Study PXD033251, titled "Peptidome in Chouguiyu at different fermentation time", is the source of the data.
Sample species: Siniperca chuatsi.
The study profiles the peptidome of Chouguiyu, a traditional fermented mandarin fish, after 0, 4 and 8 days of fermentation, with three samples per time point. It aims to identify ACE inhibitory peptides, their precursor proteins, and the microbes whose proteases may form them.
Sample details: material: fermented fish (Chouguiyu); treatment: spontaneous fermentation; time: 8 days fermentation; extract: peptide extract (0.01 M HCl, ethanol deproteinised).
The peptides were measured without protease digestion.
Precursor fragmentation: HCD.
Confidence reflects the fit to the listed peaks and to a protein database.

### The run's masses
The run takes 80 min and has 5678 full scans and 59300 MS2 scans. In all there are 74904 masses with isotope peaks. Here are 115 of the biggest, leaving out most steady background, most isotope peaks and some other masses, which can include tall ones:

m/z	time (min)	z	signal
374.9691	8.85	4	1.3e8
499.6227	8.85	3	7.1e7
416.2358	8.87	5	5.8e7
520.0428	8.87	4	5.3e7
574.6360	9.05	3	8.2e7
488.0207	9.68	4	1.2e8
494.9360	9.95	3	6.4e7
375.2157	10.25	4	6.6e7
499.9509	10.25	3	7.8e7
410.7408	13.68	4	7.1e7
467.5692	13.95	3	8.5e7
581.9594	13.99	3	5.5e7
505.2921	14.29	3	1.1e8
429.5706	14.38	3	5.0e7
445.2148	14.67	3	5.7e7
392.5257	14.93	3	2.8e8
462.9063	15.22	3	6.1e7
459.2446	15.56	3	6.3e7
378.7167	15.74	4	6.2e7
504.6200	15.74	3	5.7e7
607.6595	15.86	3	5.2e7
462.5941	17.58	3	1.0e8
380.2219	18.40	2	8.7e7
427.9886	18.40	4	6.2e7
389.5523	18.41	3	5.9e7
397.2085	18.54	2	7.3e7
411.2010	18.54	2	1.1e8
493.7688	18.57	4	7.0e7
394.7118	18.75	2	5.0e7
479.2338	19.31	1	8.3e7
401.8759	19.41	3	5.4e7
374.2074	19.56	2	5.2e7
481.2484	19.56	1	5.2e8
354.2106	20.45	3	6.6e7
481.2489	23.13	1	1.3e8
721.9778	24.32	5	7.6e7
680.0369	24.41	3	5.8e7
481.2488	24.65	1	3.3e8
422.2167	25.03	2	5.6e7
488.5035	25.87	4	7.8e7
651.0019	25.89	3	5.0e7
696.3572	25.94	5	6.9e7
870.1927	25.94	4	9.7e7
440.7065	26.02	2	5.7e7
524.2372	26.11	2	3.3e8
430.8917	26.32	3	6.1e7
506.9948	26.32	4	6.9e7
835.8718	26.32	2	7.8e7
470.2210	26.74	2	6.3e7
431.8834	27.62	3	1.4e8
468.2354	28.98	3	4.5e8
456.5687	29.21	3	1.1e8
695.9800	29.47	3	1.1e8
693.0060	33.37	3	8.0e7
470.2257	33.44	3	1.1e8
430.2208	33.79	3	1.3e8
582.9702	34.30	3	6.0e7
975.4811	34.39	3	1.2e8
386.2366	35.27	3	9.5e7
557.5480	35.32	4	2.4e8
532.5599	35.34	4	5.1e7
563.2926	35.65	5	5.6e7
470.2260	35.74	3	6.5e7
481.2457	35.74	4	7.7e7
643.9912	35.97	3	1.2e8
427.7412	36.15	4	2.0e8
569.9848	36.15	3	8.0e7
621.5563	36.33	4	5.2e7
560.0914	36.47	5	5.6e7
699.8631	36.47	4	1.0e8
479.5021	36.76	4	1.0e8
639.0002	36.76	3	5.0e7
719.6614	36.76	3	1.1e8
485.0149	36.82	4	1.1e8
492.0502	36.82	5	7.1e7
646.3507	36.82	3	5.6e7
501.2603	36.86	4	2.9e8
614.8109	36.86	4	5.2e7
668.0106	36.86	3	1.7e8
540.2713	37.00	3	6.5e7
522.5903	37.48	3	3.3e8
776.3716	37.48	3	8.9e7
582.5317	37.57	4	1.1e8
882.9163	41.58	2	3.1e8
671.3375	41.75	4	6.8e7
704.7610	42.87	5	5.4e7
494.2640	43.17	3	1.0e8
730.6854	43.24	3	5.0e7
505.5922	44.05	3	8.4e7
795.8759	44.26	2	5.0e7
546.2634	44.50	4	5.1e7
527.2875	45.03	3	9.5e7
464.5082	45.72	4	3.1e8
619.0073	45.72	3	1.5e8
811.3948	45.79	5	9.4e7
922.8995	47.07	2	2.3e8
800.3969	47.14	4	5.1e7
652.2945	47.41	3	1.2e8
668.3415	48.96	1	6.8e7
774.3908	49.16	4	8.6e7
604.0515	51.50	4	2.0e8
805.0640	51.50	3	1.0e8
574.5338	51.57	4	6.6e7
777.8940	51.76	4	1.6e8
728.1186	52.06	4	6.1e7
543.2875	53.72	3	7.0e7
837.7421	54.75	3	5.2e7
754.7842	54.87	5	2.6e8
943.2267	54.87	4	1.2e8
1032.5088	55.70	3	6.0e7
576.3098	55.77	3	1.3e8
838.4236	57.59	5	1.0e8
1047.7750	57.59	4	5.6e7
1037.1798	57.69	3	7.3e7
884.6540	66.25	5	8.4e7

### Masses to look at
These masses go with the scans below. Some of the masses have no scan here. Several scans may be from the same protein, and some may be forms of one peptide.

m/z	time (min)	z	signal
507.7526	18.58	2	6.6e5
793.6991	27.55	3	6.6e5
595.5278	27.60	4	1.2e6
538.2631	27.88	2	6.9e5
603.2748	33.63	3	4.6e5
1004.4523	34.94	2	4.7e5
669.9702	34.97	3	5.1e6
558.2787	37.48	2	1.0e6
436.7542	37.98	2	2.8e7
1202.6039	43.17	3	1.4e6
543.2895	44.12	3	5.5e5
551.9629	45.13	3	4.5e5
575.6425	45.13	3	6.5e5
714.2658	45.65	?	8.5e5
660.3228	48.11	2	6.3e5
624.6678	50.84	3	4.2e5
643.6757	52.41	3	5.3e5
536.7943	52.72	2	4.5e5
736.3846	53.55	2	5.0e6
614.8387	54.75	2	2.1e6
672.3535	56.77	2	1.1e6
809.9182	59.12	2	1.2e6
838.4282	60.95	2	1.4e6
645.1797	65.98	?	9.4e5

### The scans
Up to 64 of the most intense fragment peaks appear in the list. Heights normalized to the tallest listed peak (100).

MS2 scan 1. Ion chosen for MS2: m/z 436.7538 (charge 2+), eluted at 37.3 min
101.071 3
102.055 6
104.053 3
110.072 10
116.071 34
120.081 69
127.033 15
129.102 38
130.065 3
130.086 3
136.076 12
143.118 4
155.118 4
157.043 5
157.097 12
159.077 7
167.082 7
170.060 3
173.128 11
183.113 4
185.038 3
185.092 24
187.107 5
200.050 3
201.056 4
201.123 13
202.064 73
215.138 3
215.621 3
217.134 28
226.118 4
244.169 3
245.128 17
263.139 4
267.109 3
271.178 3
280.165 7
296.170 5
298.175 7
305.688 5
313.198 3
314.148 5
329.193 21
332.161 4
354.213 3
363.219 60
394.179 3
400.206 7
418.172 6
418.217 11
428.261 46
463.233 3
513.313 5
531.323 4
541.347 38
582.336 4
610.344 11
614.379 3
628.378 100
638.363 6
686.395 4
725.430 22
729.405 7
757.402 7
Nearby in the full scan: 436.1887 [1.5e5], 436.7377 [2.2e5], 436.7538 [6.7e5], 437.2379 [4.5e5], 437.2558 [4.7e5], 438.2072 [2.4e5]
Peptide call: FPSIVGRP (0.95)
Source protein: Skeletal muscle alpha-actin (Q6TKP3, Siniperca chuatsi)
Peak annotations: 116.071 y(1) | 120.081 imm(F) | 129.102 VG-CO internal | 157.097 VG internal | 167.082 PS-H2O internal | 173.128 SI-CO internal | 183.113 SI-H2O internal | 185.092 PS internal | 201.123 SI internal | 217.134 a(2) | 245.128 b(2) | 271.178 y(5)++ | 280.165 PSI-H2O internal | 298.175 PSI internal | 305.688 y(6)-H2O++ | 313.198 VGR internal | 314.148 b(3)-H2O | 329.193 y(3) | 332.161 b(3) | 354.213 y(7)-H2O++ | 363.219 y(7)++ | 428.261 y(4) | 541.347 y(5) | 628.378 y(6) | 725.430 y(7)

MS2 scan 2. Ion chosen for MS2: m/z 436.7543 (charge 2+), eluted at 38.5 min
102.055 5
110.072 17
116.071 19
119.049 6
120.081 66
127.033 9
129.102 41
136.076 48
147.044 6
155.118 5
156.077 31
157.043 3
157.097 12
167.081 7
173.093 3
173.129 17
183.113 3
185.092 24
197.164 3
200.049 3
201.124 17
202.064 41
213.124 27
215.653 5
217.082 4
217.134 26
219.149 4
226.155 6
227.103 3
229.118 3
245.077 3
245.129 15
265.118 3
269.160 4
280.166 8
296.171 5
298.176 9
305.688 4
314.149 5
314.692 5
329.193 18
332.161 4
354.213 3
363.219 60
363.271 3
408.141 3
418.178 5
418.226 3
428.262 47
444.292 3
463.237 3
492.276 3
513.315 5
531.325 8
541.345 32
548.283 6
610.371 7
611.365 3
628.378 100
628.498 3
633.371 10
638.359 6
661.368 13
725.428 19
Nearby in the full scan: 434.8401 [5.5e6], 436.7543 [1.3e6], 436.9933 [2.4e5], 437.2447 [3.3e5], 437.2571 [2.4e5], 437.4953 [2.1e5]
The same precursor as scan 1. Recurring here: scan 1's b(3), y(1), y(3), y(4), y(5), y(6), y(7) and y(7)++.
Peptide call: FPSIVGRP (0.95)
Source protein: Skeletal muscle alpha-actin (Q6TKP3, Siniperca chuatsi)
Peak annotations: 116.071 y(1) | 120.081 imm(F) | 129.102 VG-CO internal | 157.097 VG internal | 167.081 PS-H2O internal | 173.129 SI-CO internal | 183.113 SI-H2O internal | 185.092 PS internal | 201.124 SI internal | 217.134 a(2) | 245.129 b(2) | 280.166 PSI-H2O internal | 298.176 PSI internal | 305.688 y(6)-H2O++ | 314.149 b(3)-H2O | 314.692 y(6)++ | 329.193 y(3) | 332.161 b(3) | 354.213 y(7)-H2O++ | 363.219 y(7)++ | 428.262 y(4) | 541.345 y(5) | 610.371 y(6)-H2O | 628.378 y(6) | 725.428 y(7)

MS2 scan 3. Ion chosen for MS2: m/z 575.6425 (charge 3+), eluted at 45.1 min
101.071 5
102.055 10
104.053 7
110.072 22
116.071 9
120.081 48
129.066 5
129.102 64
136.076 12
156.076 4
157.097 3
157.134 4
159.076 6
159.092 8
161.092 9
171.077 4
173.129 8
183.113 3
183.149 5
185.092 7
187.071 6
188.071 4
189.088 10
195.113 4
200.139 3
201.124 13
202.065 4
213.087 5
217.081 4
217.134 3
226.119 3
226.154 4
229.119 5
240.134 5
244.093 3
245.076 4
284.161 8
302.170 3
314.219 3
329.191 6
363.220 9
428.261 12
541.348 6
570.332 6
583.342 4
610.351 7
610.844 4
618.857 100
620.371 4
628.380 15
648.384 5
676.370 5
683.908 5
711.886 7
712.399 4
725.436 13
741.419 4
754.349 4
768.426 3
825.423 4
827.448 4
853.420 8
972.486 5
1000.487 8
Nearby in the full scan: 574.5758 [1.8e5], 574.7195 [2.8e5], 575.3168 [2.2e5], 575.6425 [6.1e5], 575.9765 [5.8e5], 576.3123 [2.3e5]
Relative to scan 2, this peptide measures about 852.41 Da heavier. Recurring here: that scan's y(1), y(3), y(4), y(5), y(6), y(7) and y(7)++.
Peptide call: AGDDAPRAVFPSIVGRP (0.99)
Source protein: Skeletal muscle alpha-actin (Q6TKP3, Siniperca chuatsi)
Peak annotations: 101.071 a(2) | 116.071 y(1) | 120.081 imm(F) | 129.066 b(2) | 244.093 b(3) | 329.191 y(3) | 363.220 y(7)++ | 428.261 y(4) | 541.348 y(5) | 628.380 y(6) | 648.384 y(12)++ | 683.908 y(13)++ | 725.436 y(7) | 741.419 y(14)++ | 754.349 b(8) | 825.423 a(9) | 827.448 y(16)++ | 853.420 b(9) | 972.486 a(10) | 1000.487 b(10)

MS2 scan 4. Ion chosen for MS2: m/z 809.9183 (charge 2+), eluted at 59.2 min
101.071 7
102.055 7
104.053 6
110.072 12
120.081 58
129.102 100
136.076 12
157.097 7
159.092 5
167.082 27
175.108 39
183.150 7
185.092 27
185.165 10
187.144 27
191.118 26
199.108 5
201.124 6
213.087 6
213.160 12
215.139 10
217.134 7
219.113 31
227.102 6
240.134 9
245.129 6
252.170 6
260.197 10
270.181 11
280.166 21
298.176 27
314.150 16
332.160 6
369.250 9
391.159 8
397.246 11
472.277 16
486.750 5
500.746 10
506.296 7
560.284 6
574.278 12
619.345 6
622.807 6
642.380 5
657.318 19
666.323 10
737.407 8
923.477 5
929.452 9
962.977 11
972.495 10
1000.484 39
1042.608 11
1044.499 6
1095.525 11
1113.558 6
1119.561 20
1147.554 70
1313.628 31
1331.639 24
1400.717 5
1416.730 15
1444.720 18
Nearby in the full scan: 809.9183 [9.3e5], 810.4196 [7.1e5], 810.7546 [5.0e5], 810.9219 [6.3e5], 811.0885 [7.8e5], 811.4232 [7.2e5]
Peptide call: FAGDDAPRAVFPSIVG (0.99)
Source protein: Skeletal muscle alpha-actin (Q6TKP3, Siniperca chuatsi)
Peak annotations: 120.081 imm(F) | 157.097 y(2)-H2O | 167.082 PS-H2O internal | 175.108 y(2) | 185.092 PS internal | 185.165 IV-CO internal | 191.118 a(2) | 201.124 SI internal | 213.160 IV internal | 217.134 FP-CO internal | 219.113 b(2) | 245.129 FP internal | 270.181 y(3)-H2O | 280.166 PSI-H2O internal | 298.176 PSI internal | 314.150 FPS-H2O internal | 332.160 FPS internal | 391.159 b(4) | 397.246 PSIV internal | 472.277 y(5) | 500.746 b(10)++ | 574.278 b(11)++ | 619.345 y(6) | 622.807 b(12)++ | 657.318 b(13)-H2O++ | 666.323 b(13)++ | 972.495 a(10) | 1000.484 b(10) | 1042.608 y(10) | 1119.561 a(11) | 1147.554 b(11) | 1313.628 b(13)-H2O | 1331.639 b(13) | 1400.717 y(14) | 1416.730 a(14) | 1444.720 b(14)

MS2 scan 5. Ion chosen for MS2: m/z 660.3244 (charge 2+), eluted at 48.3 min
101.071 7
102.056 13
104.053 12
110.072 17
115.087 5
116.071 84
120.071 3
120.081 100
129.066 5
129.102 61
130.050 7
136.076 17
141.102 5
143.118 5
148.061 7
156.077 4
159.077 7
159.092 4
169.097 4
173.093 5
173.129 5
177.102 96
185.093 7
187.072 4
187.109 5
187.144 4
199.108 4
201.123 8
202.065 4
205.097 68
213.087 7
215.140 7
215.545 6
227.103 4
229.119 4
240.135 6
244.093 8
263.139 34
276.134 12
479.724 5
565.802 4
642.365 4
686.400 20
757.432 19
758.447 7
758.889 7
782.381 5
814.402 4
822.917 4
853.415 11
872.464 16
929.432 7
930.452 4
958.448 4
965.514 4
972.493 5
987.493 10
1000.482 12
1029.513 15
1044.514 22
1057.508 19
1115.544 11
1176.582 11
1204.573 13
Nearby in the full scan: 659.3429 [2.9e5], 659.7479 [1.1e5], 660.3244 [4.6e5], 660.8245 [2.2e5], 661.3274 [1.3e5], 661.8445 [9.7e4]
Peptide call: GFAGDDAPRAVFP (0.99)
Source protein: Skeletal muscle alpha-actin (Q6TKP3, Siniperca chuatsi)
Peak annotations: 101.071 AG-CO internal | 116.071 y(1) | 120.081 imm(F) | 129.066 AG internal | 141.102 AP-CO internal | 159.077 DA-CO internal | 169.097 AP internal | 177.102 a(2) | 187.072 DA internal | 205.097 b(2) | 244.093 AGD internal | 263.139 y(2) | 276.134 b(3) | 479.724 b(10)++ | 686.400 y(6) | 757.432 y(7) | 872.464 y(8) | 958.448 b(10) | 987.493 y(9) | 1029.513 a(11) | 1044.514 y(10) | 1057.508 b(11) | 1115.544 y(11) | 1176.582 a(12) | 1204.573 b(12)

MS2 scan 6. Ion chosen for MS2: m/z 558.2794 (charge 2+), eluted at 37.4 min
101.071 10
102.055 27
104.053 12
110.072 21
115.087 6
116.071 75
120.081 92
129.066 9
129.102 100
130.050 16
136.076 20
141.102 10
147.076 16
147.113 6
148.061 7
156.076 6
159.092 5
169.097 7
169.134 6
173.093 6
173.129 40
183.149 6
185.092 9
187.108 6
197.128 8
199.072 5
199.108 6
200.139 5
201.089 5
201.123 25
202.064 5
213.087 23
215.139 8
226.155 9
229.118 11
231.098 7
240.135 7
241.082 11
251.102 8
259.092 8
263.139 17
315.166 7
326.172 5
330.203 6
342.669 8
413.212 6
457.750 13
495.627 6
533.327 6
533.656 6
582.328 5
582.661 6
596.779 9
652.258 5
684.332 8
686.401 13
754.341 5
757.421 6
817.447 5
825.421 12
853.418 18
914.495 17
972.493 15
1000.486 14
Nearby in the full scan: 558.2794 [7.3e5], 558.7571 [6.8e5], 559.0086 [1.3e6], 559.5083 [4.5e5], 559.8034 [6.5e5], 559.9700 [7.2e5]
Against scan 5, the neutral mass is about 204.09 Da lighter. The peaks in common include that scan's y(1), y(2) and y(6). Moved by the same mass: scan 5's b(10) to 754.341 (b(8) here), b(11) to 853.418 (b(9) here), b(12) to 1000.486 (b(10) here).
Peptide call: AGDDAPRAVFP (0.99)
Source protein: Skeletal muscle alpha-actin (Q6TKP3, Siniperca chuatsi)
Peak annotations: 101.071 a(2) | 116.071 y(1) | 120.081 imm(F) | 129.066 b(2) | 263.139 y(2) | 686.401 y(6) | 754.341 b(8) | 825.421 a(9) | 853.418 b(9) | 972.493 a(10) | 1000.486 b(10)

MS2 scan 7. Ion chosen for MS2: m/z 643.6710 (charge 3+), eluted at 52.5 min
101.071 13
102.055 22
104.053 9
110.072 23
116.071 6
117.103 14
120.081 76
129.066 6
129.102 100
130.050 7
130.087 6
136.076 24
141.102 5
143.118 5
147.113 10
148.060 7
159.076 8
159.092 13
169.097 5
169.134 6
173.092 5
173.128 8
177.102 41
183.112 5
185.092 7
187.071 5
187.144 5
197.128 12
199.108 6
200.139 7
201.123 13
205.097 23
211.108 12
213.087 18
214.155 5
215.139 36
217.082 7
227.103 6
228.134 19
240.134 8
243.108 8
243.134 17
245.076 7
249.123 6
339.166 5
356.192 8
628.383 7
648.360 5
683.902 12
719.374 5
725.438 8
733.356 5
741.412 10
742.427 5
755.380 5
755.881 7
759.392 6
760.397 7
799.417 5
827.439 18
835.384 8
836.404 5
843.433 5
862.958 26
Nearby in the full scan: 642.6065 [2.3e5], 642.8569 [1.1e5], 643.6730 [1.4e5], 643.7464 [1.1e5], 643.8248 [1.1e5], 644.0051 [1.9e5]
Compared with scan 3, the neutral mass is about 204.09 Da heavier. The peaks in common include scan 3's y(1), y(6), y(7), y(13)++, y(14)++ and y(16)++.
Peptide call: GFAGDDAPRAVFPSIVGRP (0.90)
Source protein: Skeletal muscle alpha-actin (Q6TKP3, Siniperca chuatsi)
Peak annotations: 116.071 y(1) | 120.081 imm(F) | 177.102 a(2) | 205.097 b(2) | 628.383 y(6) | 683.902 y(13)++ | 725.438 y(7) | 741.412 y(14)++ | 827.439 y(16)++ | 862.958 y(17)++

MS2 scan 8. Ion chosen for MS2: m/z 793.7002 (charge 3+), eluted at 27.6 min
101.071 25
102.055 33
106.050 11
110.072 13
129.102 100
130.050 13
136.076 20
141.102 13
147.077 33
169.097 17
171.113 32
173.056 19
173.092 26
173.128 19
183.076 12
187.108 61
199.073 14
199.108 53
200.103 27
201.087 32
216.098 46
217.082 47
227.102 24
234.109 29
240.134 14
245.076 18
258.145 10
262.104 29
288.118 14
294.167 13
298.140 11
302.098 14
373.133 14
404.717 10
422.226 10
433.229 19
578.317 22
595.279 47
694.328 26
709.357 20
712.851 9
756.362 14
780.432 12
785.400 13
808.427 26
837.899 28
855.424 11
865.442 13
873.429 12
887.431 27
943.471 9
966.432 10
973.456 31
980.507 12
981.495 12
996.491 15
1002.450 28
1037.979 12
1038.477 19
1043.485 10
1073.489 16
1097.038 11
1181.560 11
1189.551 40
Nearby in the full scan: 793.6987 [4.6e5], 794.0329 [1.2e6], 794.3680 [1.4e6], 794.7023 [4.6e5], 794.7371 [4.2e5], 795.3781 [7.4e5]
Peptide call: RHQGVMVGMGQKDSYVGDEAQS (0.99)
Source protein: Skeletal muscle alpha-actin (Q6TKP3, Siniperca chuatsi)
Peak annotations: 101.071 imm(Q) | 102.055 imm(E) | 106.050 y(1) | 110.072 imm(H) | 136.076 imm(Y) | 216.098 y(2)-H2O | 217.082 y(2)-NH3 | 234.109 y(2) | 288.118 y(3)-NH3 | 294.167 b(2) | 302.098 GDE internal | 373.133 GDEA internal | 404.717 b(7)++ | 422.226 b(3) | 433.229 b(8)++ | 578.317 b(5) | 709.357 b(6) | 712.851 b(13)++ | 756.362 b(14)++ | 780.432 a(7) | 808.427 b(7) | 837.899 b(15)++ | 865.442 b(8) | 887.431 b(16)++ | 973.456 b(18)++ | 996.491 b(9) | 1037.979 b(19)++ | 1038.477 b(19)++ isotope | 1073.489 b(20)++ | 1181.560 b(11)

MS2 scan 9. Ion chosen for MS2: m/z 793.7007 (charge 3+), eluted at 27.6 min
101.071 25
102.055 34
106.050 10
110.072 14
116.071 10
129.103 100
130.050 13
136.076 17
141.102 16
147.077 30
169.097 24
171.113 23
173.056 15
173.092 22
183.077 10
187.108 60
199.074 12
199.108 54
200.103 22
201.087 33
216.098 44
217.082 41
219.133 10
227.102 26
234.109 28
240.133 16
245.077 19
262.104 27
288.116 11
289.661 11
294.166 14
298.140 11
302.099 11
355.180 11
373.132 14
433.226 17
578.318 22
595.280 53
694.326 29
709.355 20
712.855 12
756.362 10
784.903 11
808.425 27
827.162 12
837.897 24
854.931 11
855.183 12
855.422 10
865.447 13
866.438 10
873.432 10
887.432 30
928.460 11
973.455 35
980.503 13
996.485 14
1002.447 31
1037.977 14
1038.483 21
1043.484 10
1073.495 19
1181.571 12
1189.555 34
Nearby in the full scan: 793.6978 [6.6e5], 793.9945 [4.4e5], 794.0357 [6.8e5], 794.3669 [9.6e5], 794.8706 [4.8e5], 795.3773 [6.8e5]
Same precursor as scan 8 and at about the same time. The peaks in common include scan 8's b(14)++, b(15)++, b(16)++, b(18)++, b(19)++, b(20)++, y(1) and y(2).
Peptide call: RHQGVMVGMGQKDSYVGDEAQS (0.99)
Source protein: Skeletal muscle alpha-actin (Q6TKP3, Siniperca chuatsi)
Peak annotations: 101.071 imm(Q) | 102.055 imm(E) | 106.050 y(1) | 110.072 imm(H) | 136.076 imm(Y) | 216.098 y(2)-H2O | 217.082 y(2)-NH3 | 234.109 y(2) | 288.116 y(3)-NH3 | 289.661 b(5)++ | 294.166 b(2) | 302.099 GDE internal | 355.180 b(6)++ | 433.226 b(8)++ | 578.318 b(5) | 709.355 b(6) | 712.855 b(13)++ | 756.362 b(14)++ | 808.425 b(7) | 837.897 b(15)++ | 865.447 b(8) | 887.432 b(16)++ | 973.455 b(18)++ | 996.485 b(9) | 1037.977 b(19)++ | 1038.483 b(19)++ isotope | 1073.495 b(20)++ | 1181.571 b(11)

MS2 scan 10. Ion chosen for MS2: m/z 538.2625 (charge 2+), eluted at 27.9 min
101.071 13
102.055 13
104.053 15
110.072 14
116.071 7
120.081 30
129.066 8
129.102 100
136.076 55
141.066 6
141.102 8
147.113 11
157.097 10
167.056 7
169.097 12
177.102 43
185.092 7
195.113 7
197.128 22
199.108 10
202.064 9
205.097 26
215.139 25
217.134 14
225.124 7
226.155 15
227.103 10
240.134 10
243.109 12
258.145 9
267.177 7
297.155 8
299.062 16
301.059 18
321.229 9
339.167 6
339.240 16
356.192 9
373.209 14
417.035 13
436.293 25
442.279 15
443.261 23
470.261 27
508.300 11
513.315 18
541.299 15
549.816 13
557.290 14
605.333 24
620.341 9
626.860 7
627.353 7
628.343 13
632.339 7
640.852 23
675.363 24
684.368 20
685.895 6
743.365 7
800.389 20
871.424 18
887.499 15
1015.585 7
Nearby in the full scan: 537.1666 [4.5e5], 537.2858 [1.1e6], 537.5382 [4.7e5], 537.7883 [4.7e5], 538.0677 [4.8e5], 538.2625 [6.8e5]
Relative to scan 5, the neutral mass is about 244.12 Da lighter. The peaks in common include that scan's b(2). Moved by the same mass: that scan's y(6) to 442.279 (y(4) here), y(7) to 513.315 (y(5) here), y(8) to 628.343 (y(6) here), y(9) to 743.365 (y(7) here), y(10) to 800.389 (y(8) here).
Peptide call: GFAGDDAPRAV (0.99)
Source protein: Skeletal muscle alpha-actin (Q6TKP3, Siniperca chuatsi)
Peak annotations: 120.081 imm(F) | 177.102 a(2) | 205.097 b(2) | 442.279 y(4) | 513.315 y(5) | 628.343 y(6) | 743.365 y(7) | 800.389 y(8) | 871.424 y(9)

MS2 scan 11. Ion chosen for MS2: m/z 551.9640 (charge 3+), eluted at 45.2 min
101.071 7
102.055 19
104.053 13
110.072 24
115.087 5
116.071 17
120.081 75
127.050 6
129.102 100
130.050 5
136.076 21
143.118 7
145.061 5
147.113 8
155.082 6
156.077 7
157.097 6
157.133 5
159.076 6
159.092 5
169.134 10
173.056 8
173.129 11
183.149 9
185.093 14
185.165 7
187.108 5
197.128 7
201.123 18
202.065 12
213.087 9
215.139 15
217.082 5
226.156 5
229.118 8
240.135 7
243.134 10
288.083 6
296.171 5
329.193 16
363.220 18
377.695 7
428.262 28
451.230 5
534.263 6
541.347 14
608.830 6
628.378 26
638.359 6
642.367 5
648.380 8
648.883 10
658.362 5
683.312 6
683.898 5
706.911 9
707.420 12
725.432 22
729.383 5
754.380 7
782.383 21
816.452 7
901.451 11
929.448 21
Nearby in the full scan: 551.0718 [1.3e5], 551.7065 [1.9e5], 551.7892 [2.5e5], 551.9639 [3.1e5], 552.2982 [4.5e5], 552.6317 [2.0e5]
Against scan 3, this peptide measures about 71.04 Da lighter. The peaks in common include that scan's y(3), y(4), y(5), y(6), y(7), y(7)++, y(12)++ and y(13)++. Moved by the same mass: that scan's b(3) to 173.056 (b(2) here), b(8) to 683.312 (b(7) here), b(9) to 782.383 (b(8) here), b(10) to 929.448 (b(9) here).
Peptide call: GDDAPRAVFPSIVGRP (0.99)
Source protein: Skeletal muscle alpha-actin (Q6TKP3, Siniperca chuatsi)
Peak annotations: 116.071 y(1) | 120.081 imm(F) | 145.061 a(2) | 173.056 b(2) | 288.083 b(3) | 329.193 y(3) | 363.220 y(7)++ | 428.262 y(4) | 541.347 y(5) | 628.378 y(6) | 648.380 y(12)++ | 648.883 y(12)++ isotope | 683.312 b(7) | 683.898 y(13)++ | 707.420 y(7)-H2O | 725.432 y(7) | 754.380 a(8) | 782.383 b(8) | 901.451 a(9) | 929.448 b(9)

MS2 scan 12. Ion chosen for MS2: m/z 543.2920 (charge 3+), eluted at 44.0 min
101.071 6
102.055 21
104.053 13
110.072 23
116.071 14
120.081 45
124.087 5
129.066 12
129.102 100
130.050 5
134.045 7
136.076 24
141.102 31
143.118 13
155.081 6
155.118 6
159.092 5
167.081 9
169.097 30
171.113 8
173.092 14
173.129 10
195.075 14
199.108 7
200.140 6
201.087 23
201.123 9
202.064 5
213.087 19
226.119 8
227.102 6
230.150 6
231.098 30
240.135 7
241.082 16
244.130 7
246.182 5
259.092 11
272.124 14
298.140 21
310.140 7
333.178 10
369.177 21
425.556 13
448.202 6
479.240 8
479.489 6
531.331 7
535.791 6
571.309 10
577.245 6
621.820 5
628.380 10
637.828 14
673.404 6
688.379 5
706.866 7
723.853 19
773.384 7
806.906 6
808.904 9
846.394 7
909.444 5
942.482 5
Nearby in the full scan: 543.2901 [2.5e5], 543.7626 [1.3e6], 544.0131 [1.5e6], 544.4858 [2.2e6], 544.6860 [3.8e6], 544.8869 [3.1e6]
Peptide call: AGDDAPRAVFPSIVGR (0.40)
Source protein: Skeletal muscle alpha-actin (Q6TKP3, Siniperca chuatsi), if the peptide is right
Peak annotations: 101.071 a(2) | 120.081 imm(F) | 129.066 b(2) | 531.331 y(5) | 628.380 y(6)

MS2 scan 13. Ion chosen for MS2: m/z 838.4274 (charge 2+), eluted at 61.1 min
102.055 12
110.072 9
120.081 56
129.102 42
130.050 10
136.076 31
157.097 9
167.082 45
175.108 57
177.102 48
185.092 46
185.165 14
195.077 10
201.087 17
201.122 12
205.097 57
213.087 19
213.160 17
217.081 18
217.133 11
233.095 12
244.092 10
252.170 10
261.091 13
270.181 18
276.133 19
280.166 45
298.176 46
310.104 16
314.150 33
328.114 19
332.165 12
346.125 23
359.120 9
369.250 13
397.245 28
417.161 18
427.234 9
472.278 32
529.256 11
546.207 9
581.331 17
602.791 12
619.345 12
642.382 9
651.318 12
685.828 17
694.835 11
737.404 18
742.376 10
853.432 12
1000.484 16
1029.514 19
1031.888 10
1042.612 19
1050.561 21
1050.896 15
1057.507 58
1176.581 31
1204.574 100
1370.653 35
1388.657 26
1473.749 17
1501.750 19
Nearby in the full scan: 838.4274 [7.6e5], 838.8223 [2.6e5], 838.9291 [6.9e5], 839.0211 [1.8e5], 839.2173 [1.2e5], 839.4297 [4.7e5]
Compared with scan 4, this peptide measures about 57.02 Da heavier. Shared peaks include that scan's y(2), y(5), y(6) and y(10). Shifted by that mass, divided by the ion's charge: scan 4's b(2) to 276.133 (b(3) here), b(10) to 1057.507 (b(11) here), b(10)++ to 529.256 (b(11)++ here), b(11) to 1204.574 (b(12) here), b(11)++ to 602.791 (b(12)++ here).
Peptide call: GFAGDDAPRAVFPSIVG (0.99)
Source protein: Skeletal muscle alpha-actin (Q6TKP3, Siniperca chuatsi)
Peak annotations: 120.081 imm(F) | 157.097 y(2)-H2O | 167.082 PS-H2O internal | 175.108 y(2) | 177.102 a(2) | 185.092 PS internal | 185.165 IV-CO internal | 201.122 SI internal | 205.097 b(2) | 213.160 IV internal | 244.092 AGD internal | 270.181 y(3)-H2O | 276.133 b(3) | 280.166 PSI-H2O internal | 298.176 PSI internal | 359.120 AGDD internal | 397.245 PSIV internal | 472.278 y(5) | 529.256 b(11)++ | 602.791 b(12)++ | 619.345 y(6) | 651.318 b(13)++ | 685.828 b(14)-H2O++ | 694.835 b(14)++ | 742.376 b(15)-H2O++ | 1029.514 a(11) | 1042.612 y(10) | 1057.507 b(11) | 1176.581 a(12) | 1204.574 b(12) | 1370.653 b(14)-H2O | 1388.657 b(14) | 1473.749 a(15) | 1501.750 b(15)

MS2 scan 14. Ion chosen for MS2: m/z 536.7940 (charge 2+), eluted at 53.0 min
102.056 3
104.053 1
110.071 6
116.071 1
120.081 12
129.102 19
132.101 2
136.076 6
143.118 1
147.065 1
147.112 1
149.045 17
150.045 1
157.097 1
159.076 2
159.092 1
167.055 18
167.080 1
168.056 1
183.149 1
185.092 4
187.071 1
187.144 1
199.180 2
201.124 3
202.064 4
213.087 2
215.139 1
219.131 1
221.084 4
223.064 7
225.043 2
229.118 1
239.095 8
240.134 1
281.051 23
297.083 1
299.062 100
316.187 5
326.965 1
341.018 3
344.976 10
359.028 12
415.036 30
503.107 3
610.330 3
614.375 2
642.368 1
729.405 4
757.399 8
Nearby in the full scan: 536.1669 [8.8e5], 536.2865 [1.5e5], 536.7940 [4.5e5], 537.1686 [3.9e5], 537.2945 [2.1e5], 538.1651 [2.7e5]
Peptide call: DAPRAVFPSI (0.90)
Source protein: Skeletal muscle alpha-actin (Q6TKP3, Siniperca chuatsi)
Peak annotations: 120.081 imm(F) | 132.101 y(1) | 159.076 a(2) | 187.071 b(2) | 201.124 y(2)-H2O | 219.131 y(2) | 316.187 y(3) | 610.330 b(6) | 729.405 a(7) | 757.399 b(7)

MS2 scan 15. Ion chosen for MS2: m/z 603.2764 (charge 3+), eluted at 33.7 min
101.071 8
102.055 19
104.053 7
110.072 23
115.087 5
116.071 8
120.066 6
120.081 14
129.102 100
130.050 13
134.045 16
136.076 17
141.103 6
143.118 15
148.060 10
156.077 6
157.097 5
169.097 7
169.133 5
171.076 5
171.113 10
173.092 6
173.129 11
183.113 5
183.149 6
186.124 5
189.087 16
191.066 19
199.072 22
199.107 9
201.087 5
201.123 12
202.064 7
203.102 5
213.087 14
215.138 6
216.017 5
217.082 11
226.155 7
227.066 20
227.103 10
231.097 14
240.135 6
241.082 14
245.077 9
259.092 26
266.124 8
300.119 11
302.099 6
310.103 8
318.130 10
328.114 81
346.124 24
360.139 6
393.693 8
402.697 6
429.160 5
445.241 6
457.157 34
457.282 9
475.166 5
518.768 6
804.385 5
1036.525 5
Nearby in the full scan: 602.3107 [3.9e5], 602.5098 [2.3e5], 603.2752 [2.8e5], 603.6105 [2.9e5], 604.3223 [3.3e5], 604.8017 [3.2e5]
Peptide call: no peptide assigned

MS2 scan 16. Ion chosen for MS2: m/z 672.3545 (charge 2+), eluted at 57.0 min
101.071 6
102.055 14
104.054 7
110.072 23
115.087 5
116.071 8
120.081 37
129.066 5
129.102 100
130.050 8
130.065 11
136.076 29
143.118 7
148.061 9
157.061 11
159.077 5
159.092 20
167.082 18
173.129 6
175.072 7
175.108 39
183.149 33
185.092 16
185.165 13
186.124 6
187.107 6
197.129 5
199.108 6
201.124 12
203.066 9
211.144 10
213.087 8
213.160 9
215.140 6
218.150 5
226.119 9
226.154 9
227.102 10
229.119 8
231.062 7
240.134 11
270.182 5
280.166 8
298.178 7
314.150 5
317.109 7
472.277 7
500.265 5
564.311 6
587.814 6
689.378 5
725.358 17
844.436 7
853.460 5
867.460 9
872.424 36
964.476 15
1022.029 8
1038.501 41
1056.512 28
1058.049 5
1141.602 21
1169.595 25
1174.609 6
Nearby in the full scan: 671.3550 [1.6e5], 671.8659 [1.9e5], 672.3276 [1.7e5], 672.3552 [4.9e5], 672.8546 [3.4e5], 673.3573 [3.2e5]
Relative to scan 4, the neutral mass is about 275.13 Da lighter. Shared peaks include scan 4's y(2) and y(5). Moved by the same mass: that scan's b(10) to 725.358 (b(7) here), b(11) to 872.424 (b(8) here), b(13) to 1056.512 (b(10) here), b(14) to 1169.595 (b(11) here).
Peptide call: DDAPRAVFPSIVG (0.90)
Source protein: Skeletal muscle alpha-actin (Q6TKP3, Siniperca chuatsi)
Peak annotations: 120.081 imm(F) | 175.108 y(2) | 203.066 a(2) | 231.062 b(2) | 270.182 y(3)-H2O | 280.166 PSI-H2O internal | 298.178 PSI internal | 472.277 y(5) | 725.358 b(7) | 844.436 a(8) | 872.424 b(8) | 1038.501 b(10)-H2O | 1056.512 b(10) | 1141.602 a(11) | 1169.595 b(11)

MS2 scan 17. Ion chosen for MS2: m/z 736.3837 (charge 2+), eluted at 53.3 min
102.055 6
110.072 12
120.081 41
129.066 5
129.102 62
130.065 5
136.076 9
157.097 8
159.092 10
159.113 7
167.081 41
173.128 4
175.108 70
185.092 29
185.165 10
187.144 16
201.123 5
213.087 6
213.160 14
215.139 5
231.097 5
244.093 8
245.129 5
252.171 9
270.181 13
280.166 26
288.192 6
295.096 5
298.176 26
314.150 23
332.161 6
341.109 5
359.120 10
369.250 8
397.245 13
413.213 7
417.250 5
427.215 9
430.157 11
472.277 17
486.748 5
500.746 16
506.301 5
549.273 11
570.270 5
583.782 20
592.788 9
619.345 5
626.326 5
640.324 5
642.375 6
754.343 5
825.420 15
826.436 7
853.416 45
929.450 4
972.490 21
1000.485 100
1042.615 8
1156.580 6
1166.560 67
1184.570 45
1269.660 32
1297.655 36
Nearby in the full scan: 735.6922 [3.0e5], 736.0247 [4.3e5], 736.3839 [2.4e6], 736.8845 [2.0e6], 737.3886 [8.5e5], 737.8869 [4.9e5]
Compared with scan 16, this peptide measures about 128.06 Da heavier. The peaks in common include that scan's y(2) and y(5). Shifted by that mass: that scan's b(2) to 359.120 (b(4) here), b(7) to 853.416 (b(9) here), b(8) to 1000.485 (b(10) here), b(10) to 1184.570 (b(12) here), b(11) to 1297.655 (b(13) here).
Peptide call: AGDDAPRAVFPSIVG (0.99)
Source protein: Skeletal muscle alpha-actin (Q6TKP3, Siniperca chuatsi)
Peak annotations: 120.081 imm(F) | 129.066 b(2) | 157.097 y(2)-H2O | 167.081 PS-H2O internal | 173.128 SI-CO internal | 175.108 y(2) | 185.092 PS internal | 185.165 IV-CO internal | 201.123 SI internal | 213.160 IV internal | 244.093 b(3) | 245.129 FP internal | 270.181 y(3)-H2O | 280.166 PSI-H2O internal | 288.192 y(3) | 298.176 PSI internal | 314.150 FPS-H2O internal | 332.161 FPS internal | 341.109 b(4)-H2O | 359.120 b(4) | 397.245 PSIV internal | 427.215 b(9)++ | 430.157 b(5) | 472.277 y(5) | 500.746 b(10)++ | 549.273 b(11)++ | 583.782 b(12)-H2O++ | 592.788 b(12)++ | 619.345 y(6) | 640.324 b(13)-H2O++ | 754.343 b(8) | 825.420 a(9) | 853.416 b(9) | 972.490 a(10) | 1000.485 b(10) | 1042.615 y(10) | 1156.580 a(12) | 1166.560 b(12)-H2O | 1184.570 b(12) | 1269.660 a(13) | 1297.655 b(13)

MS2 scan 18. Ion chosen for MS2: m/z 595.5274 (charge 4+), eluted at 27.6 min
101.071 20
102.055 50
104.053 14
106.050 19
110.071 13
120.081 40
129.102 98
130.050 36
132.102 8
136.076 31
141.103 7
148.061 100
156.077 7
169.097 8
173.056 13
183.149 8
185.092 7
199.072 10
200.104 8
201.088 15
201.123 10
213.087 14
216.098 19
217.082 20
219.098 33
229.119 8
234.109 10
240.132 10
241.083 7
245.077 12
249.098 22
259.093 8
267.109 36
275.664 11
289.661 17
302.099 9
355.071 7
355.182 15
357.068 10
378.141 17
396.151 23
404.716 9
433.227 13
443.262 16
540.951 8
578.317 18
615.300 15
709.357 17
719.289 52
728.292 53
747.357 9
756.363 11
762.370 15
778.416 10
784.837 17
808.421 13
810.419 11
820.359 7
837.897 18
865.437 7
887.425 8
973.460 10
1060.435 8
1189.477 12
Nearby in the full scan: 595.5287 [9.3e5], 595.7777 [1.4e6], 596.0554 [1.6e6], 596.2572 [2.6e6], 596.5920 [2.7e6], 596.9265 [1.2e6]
Same neutral mass as scan 9, in a different charge state and at about the same time. Recurring here: scan 9's b(7), b(8)++, b(14)++, b(15)++, b(16)++, b(18)++, y(1) and y(2).
Peptide call: RHQGVMVGMGQKDSYVGDEAQS (0.99)
Source protein: Skeletal muscle alpha-actin (Q6TKP3, Siniperca chuatsi)
Peak annotations: 101.071 imm(Q) | 102.055 imm(E) | 104.053 imm(M) | 106.050 y(1) | 110.071 imm(H) | 136.076 imm(Y) | 216.098 y(2)-H2O | 217.082 y(2)-NH3 | 234.109 y(2) | 289.661 b(5)++ | 302.099 GDE internal | 355.182 b(6)++ | 404.716 b(7)++ | 433.227 b(8)++ | 578.317 b(5) | 709.357 b(6) | 747.357 b(14)-H2O++ | 756.363 b(14)++ | 808.421 b(7) | 837.897 b(15)++ | 887.425 b(16)++ | 973.460 b(18)++

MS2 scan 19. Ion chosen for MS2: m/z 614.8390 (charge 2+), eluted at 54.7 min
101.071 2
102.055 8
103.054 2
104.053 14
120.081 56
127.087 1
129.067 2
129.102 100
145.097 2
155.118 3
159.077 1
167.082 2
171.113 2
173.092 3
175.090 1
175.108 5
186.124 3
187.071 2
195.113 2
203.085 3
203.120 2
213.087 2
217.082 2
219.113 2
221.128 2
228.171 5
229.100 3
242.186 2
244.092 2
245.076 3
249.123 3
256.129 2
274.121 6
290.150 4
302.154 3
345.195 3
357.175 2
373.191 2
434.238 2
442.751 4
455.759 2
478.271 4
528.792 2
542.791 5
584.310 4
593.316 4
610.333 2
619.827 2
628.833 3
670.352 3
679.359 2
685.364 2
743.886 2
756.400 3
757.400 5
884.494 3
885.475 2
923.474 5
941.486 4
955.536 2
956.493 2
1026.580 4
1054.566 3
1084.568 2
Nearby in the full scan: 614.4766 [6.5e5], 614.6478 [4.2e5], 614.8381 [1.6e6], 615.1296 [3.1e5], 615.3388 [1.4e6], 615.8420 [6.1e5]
Compared with scan 16, the neutral mass is about 115.03 Da lighter. The peaks in common include that scan's y(2). Moved by the same mass: scan 16's b(7) to 610.333 (b(6) here), b(8) to 757.400 (b(7) here), b(10) to 941.486 (b(9) here), b(11) to 1054.566 (b(10) here).
Peptide call: DAPRAVFPSIVG (0.65)
Source protein: Skeletal muscle alpha-actin (Q6TKP3, Siniperca chuatsi), if the peptide is right
Peak annotations: 120.081 imm(F) | 159.077 a(2) | 175.108 y(2) | 187.071 b(2) | 256.129 a(3) | 610.333 b(6) | 757.400 b(7) | 923.474 b(9)-H2O | 941.486 b(9) | 1026.580 a(10) | 1054.566 b(10)

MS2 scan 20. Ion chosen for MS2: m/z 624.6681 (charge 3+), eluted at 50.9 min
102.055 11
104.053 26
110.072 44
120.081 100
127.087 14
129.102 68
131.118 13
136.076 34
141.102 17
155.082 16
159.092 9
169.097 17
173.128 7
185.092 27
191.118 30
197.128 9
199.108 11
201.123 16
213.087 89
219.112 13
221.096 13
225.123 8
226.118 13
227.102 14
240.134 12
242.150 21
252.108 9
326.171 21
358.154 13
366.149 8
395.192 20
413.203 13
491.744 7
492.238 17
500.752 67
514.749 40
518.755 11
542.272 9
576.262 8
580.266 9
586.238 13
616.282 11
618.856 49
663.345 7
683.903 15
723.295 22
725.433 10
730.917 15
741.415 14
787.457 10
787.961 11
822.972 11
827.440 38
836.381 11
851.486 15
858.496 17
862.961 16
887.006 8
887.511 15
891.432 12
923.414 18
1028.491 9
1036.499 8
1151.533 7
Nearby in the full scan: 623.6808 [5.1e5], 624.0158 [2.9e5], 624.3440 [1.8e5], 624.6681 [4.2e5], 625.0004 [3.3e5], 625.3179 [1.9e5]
Relative to scan 7, this peptide measures about 57.01 Da lighter. Shared peaks include that scan's y(7), y(13)++, y(14)++, y(16)++ and y(17)++.
Peptide call: FAGDDAPRAVFPSIVGRP (0.90)
Source protein: Skeletal muscle alpha-actin (Q6TKP3, Siniperca chuatsi)
Peak annotations: 120.081 imm(F) | 191.118 a(2) | 219.112 b(2) | 491.744 b(10)-H2O++ | 492.238 b(10)-NH3++ | 500.752 b(10)++ | 683.903 y(13)++ | 725.433 y(7) | 741.415 y(14)++ | 827.440 y(16)++ | 862.961 y(17)++

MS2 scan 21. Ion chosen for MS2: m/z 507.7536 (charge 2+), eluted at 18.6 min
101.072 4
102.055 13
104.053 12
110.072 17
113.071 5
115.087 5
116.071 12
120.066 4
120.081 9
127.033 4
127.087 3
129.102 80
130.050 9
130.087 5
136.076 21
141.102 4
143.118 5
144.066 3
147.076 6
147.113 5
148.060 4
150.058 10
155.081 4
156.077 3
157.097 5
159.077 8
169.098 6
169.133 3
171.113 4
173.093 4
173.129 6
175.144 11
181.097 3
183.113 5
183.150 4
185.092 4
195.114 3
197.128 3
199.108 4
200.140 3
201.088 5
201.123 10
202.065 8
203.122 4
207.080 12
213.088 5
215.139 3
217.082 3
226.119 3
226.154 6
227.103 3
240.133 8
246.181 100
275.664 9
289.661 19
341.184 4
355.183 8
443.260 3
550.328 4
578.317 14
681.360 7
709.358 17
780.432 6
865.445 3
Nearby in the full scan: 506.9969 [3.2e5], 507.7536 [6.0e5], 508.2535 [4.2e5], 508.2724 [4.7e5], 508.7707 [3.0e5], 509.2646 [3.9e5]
Relative to scan 8, this peptide measures about 1364.59 Da lighter. Recurring here: that scan's b(5), b(6) and b(8).
Peptide call: RHQGVMVGM (0.95)
Source protein: Skeletal muscle alpha-actin (Q6TKP3, Siniperca chuatsi)
Peak annotations: 101.072 imm(Q) | 104.053 imm(M) | 110.072 imm(H) | 150.058 y(1) | 207.080 y(2) | 289.661 b(5)++ | 355.183 b(6)++ | 578.317 b(5) | 681.360 a(6) | 709.358 b(6) | 865.445 b(8)

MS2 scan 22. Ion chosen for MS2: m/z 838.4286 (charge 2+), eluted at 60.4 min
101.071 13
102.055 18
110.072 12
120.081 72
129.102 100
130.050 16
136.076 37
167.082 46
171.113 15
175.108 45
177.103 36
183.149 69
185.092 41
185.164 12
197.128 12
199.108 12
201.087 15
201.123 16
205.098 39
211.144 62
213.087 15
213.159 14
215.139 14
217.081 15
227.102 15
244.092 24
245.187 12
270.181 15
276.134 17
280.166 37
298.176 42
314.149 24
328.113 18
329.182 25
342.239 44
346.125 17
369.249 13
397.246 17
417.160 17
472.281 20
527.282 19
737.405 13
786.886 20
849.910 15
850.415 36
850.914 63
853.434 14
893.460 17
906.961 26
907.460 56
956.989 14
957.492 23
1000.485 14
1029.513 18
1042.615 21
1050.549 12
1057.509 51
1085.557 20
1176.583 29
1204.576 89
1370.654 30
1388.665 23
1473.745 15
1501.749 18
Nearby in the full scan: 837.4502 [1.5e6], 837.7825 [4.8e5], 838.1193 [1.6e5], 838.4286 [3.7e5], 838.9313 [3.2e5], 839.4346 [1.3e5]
Same precursor as scan 13. Shared peaks include scan 13's b(3), b(11), b(12), b(14), b(15), y(2), y(5) and y(10).
Peptide call: GFAGDDAPRAVFPSIVG (0.90)
Source protein: Skeletal muscle alpha-actin (Q6TKP3, Siniperca chuatsi)
Peak annotations: 120.081 imm(F) | 175.108 y(2) | 177.103 a(2) | 205.098 b(2) | 244.092 AGD internal | 270.181 y(3)-H2O | 276.134 b(3) | 280.166 PSI-H2O internal | 298.176 PSI internal | 397.246 PSIV internal | 472.281 y(5) | 1029.513 a(11) | 1042.615 y(10) | 1057.509 b(11) | 1176.583 a(12) | 1204.576 b(12) | 1370.654 b(14)-H2O | 1388.665 b(14) | 1473.745 a(15) | 1501.749 b(15)

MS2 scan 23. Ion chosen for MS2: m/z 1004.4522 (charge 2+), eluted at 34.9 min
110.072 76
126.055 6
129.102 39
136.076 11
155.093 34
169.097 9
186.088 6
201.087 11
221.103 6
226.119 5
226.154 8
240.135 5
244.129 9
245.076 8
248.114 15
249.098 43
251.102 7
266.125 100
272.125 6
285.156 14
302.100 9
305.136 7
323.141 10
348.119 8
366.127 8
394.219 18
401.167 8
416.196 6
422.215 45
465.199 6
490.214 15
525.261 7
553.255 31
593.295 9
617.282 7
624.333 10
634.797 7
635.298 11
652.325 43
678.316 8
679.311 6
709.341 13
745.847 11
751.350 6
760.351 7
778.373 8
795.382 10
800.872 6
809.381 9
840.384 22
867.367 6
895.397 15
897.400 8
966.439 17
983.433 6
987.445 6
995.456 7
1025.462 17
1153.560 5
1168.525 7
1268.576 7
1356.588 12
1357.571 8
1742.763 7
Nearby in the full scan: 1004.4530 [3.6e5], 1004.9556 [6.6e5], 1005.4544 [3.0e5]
Peptide call: HQGVMVGMGQKDSYVGDEA (0.99)
Source protein: Skeletal muscle alpha-actin (Q6TKP3, Siniperca chuatsi)
Peak annotations: 110.072 imm(H) | 136.076 imm(Y) | 186.088 QG internal | 201.087 y(2)-H2O | 244.129 KD internal | 245.076 DE internal | 248.114 b(2)-H2O | 249.098 b(2)-NH3 | 251.102 SY internal | 266.125 b(2) | 272.125 VGD internal | 285.156 QGV internal | 302.100 GDE internal | 305.136 b(3)-H2O | 323.141 b(3) | 348.119 DSY-H2O internal | 366.127 DSY internal | 394.219 a(4) | 401.167 VGDE internal | 416.196 QGVM internal | 422.215 b(4) | 465.199 DSYV internal | 490.214 y(5) | 525.261 a(5) | 553.255 b(5) | 624.333 a(6) | 634.797 b(12)++ | 635.298 b(6)-NH3 | 652.325 b(6) | 678.316 b(13)++ | 709.341 b(7) | 800.872 b(15)-NH3++ | 809.381 b(15)++ | 840.384 b(8) | 895.397 b(17)++ | 897.400 b(9) | 983.433 y(9) | 995.456 parent-H2O++ | 1025.462 b(10) | 1153.560 b(11) | 1168.525 y(11) | 1268.576 b(12) | 1356.588 y(13) | 1742.763 y(17)

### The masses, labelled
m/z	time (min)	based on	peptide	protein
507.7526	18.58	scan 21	RHQGVMVGM	Skeletal muscle alpha-actin (Q6TKP3)
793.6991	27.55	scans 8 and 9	RHQGVMVGMGQKDSYVGDEAQS	Skeletal muscle alpha-actin (Q6TKP3)
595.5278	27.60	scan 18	RHQGVMVGMGQKDSYVGDEAQS	Skeletal muscle alpha-actin (Q6TKP3)
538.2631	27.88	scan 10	GFAGDDAPRAV	Skeletal muscle alpha-actin (Q6TKP3)
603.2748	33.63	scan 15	unlabelled	-
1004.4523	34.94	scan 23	HQGVMVGMGQKDSYVGDEA	Skeletal muscle alpha-actin (Q6TKP3)
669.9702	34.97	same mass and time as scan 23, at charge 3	HQGVMVGMGQKDSYVGDEA	Skeletal muscle alpha-actin (Q6TKP3)
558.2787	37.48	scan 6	AGDDAPRAVFP	Skeletal muscle alpha-actin (Q6TKP3)
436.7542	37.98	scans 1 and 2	FPSIVGRP	Skeletal muscle alpha-actin (Q6TKP3)
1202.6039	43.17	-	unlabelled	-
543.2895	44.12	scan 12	AGDDAPRAVFPSIVGR (only a guess)	Skeletal muscle alpha-actin (Q6TKP3), if the peptide is right
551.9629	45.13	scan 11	GDDAPRAVFPSIVGRP	Skeletal muscle alpha-actin (Q6TKP3)
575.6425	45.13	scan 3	AGDDAPRAVFPSIVGRP	Skeletal muscle alpha-actin (Q6TKP3)
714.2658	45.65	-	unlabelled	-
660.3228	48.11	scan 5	GFAGDDAPRAVFP	Skeletal muscle alpha-actin (Q6TKP3)
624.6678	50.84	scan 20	FAGDDAPRAVFPSIVGRP	Skeletal muscle alpha-actin (Q6TKP3)
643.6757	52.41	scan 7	GFAGDDAPRAVFPSIVGRP	Skeletal muscle alpha-actin (Q6TKP3)
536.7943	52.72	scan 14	DAPRAVFPSI	Skeletal muscle alpha-actin (Q6TKP3)
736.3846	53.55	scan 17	AGDDAPRAVFPSIVG	Skeletal muscle alpha-actin (Q6TKP3)
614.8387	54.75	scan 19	DAPRAVFPSIVG (uncertain)	Skeletal muscle alpha-actin (Q6TKP3), if the peptide is right
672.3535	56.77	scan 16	DDAPRAVFPSIVG	Skeletal muscle alpha-actin (Q6TKP3)
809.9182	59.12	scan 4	FAGDDAPRAVFPSIVG	Skeletal muscle alpha-actin (Q6TKP3)
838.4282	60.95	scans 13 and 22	GFAGDDAPRAVFPSIVG	Skeletal muscle alpha-actin (Q6TKP3)
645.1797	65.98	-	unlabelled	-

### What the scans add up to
- Scans 1, 2, 3, 4, 5, 6, 7, 8, 9, 10, 11, 13, 14, 16, 17, 18, 20, 21, 22 and 23: 16 peptides of Skeletal muscle alpha-actin (Q6TKP3, Siniperca chuatsi). These scans cover residues 22-62 of its 377 residues. Scans 12 and 19 may belong here too.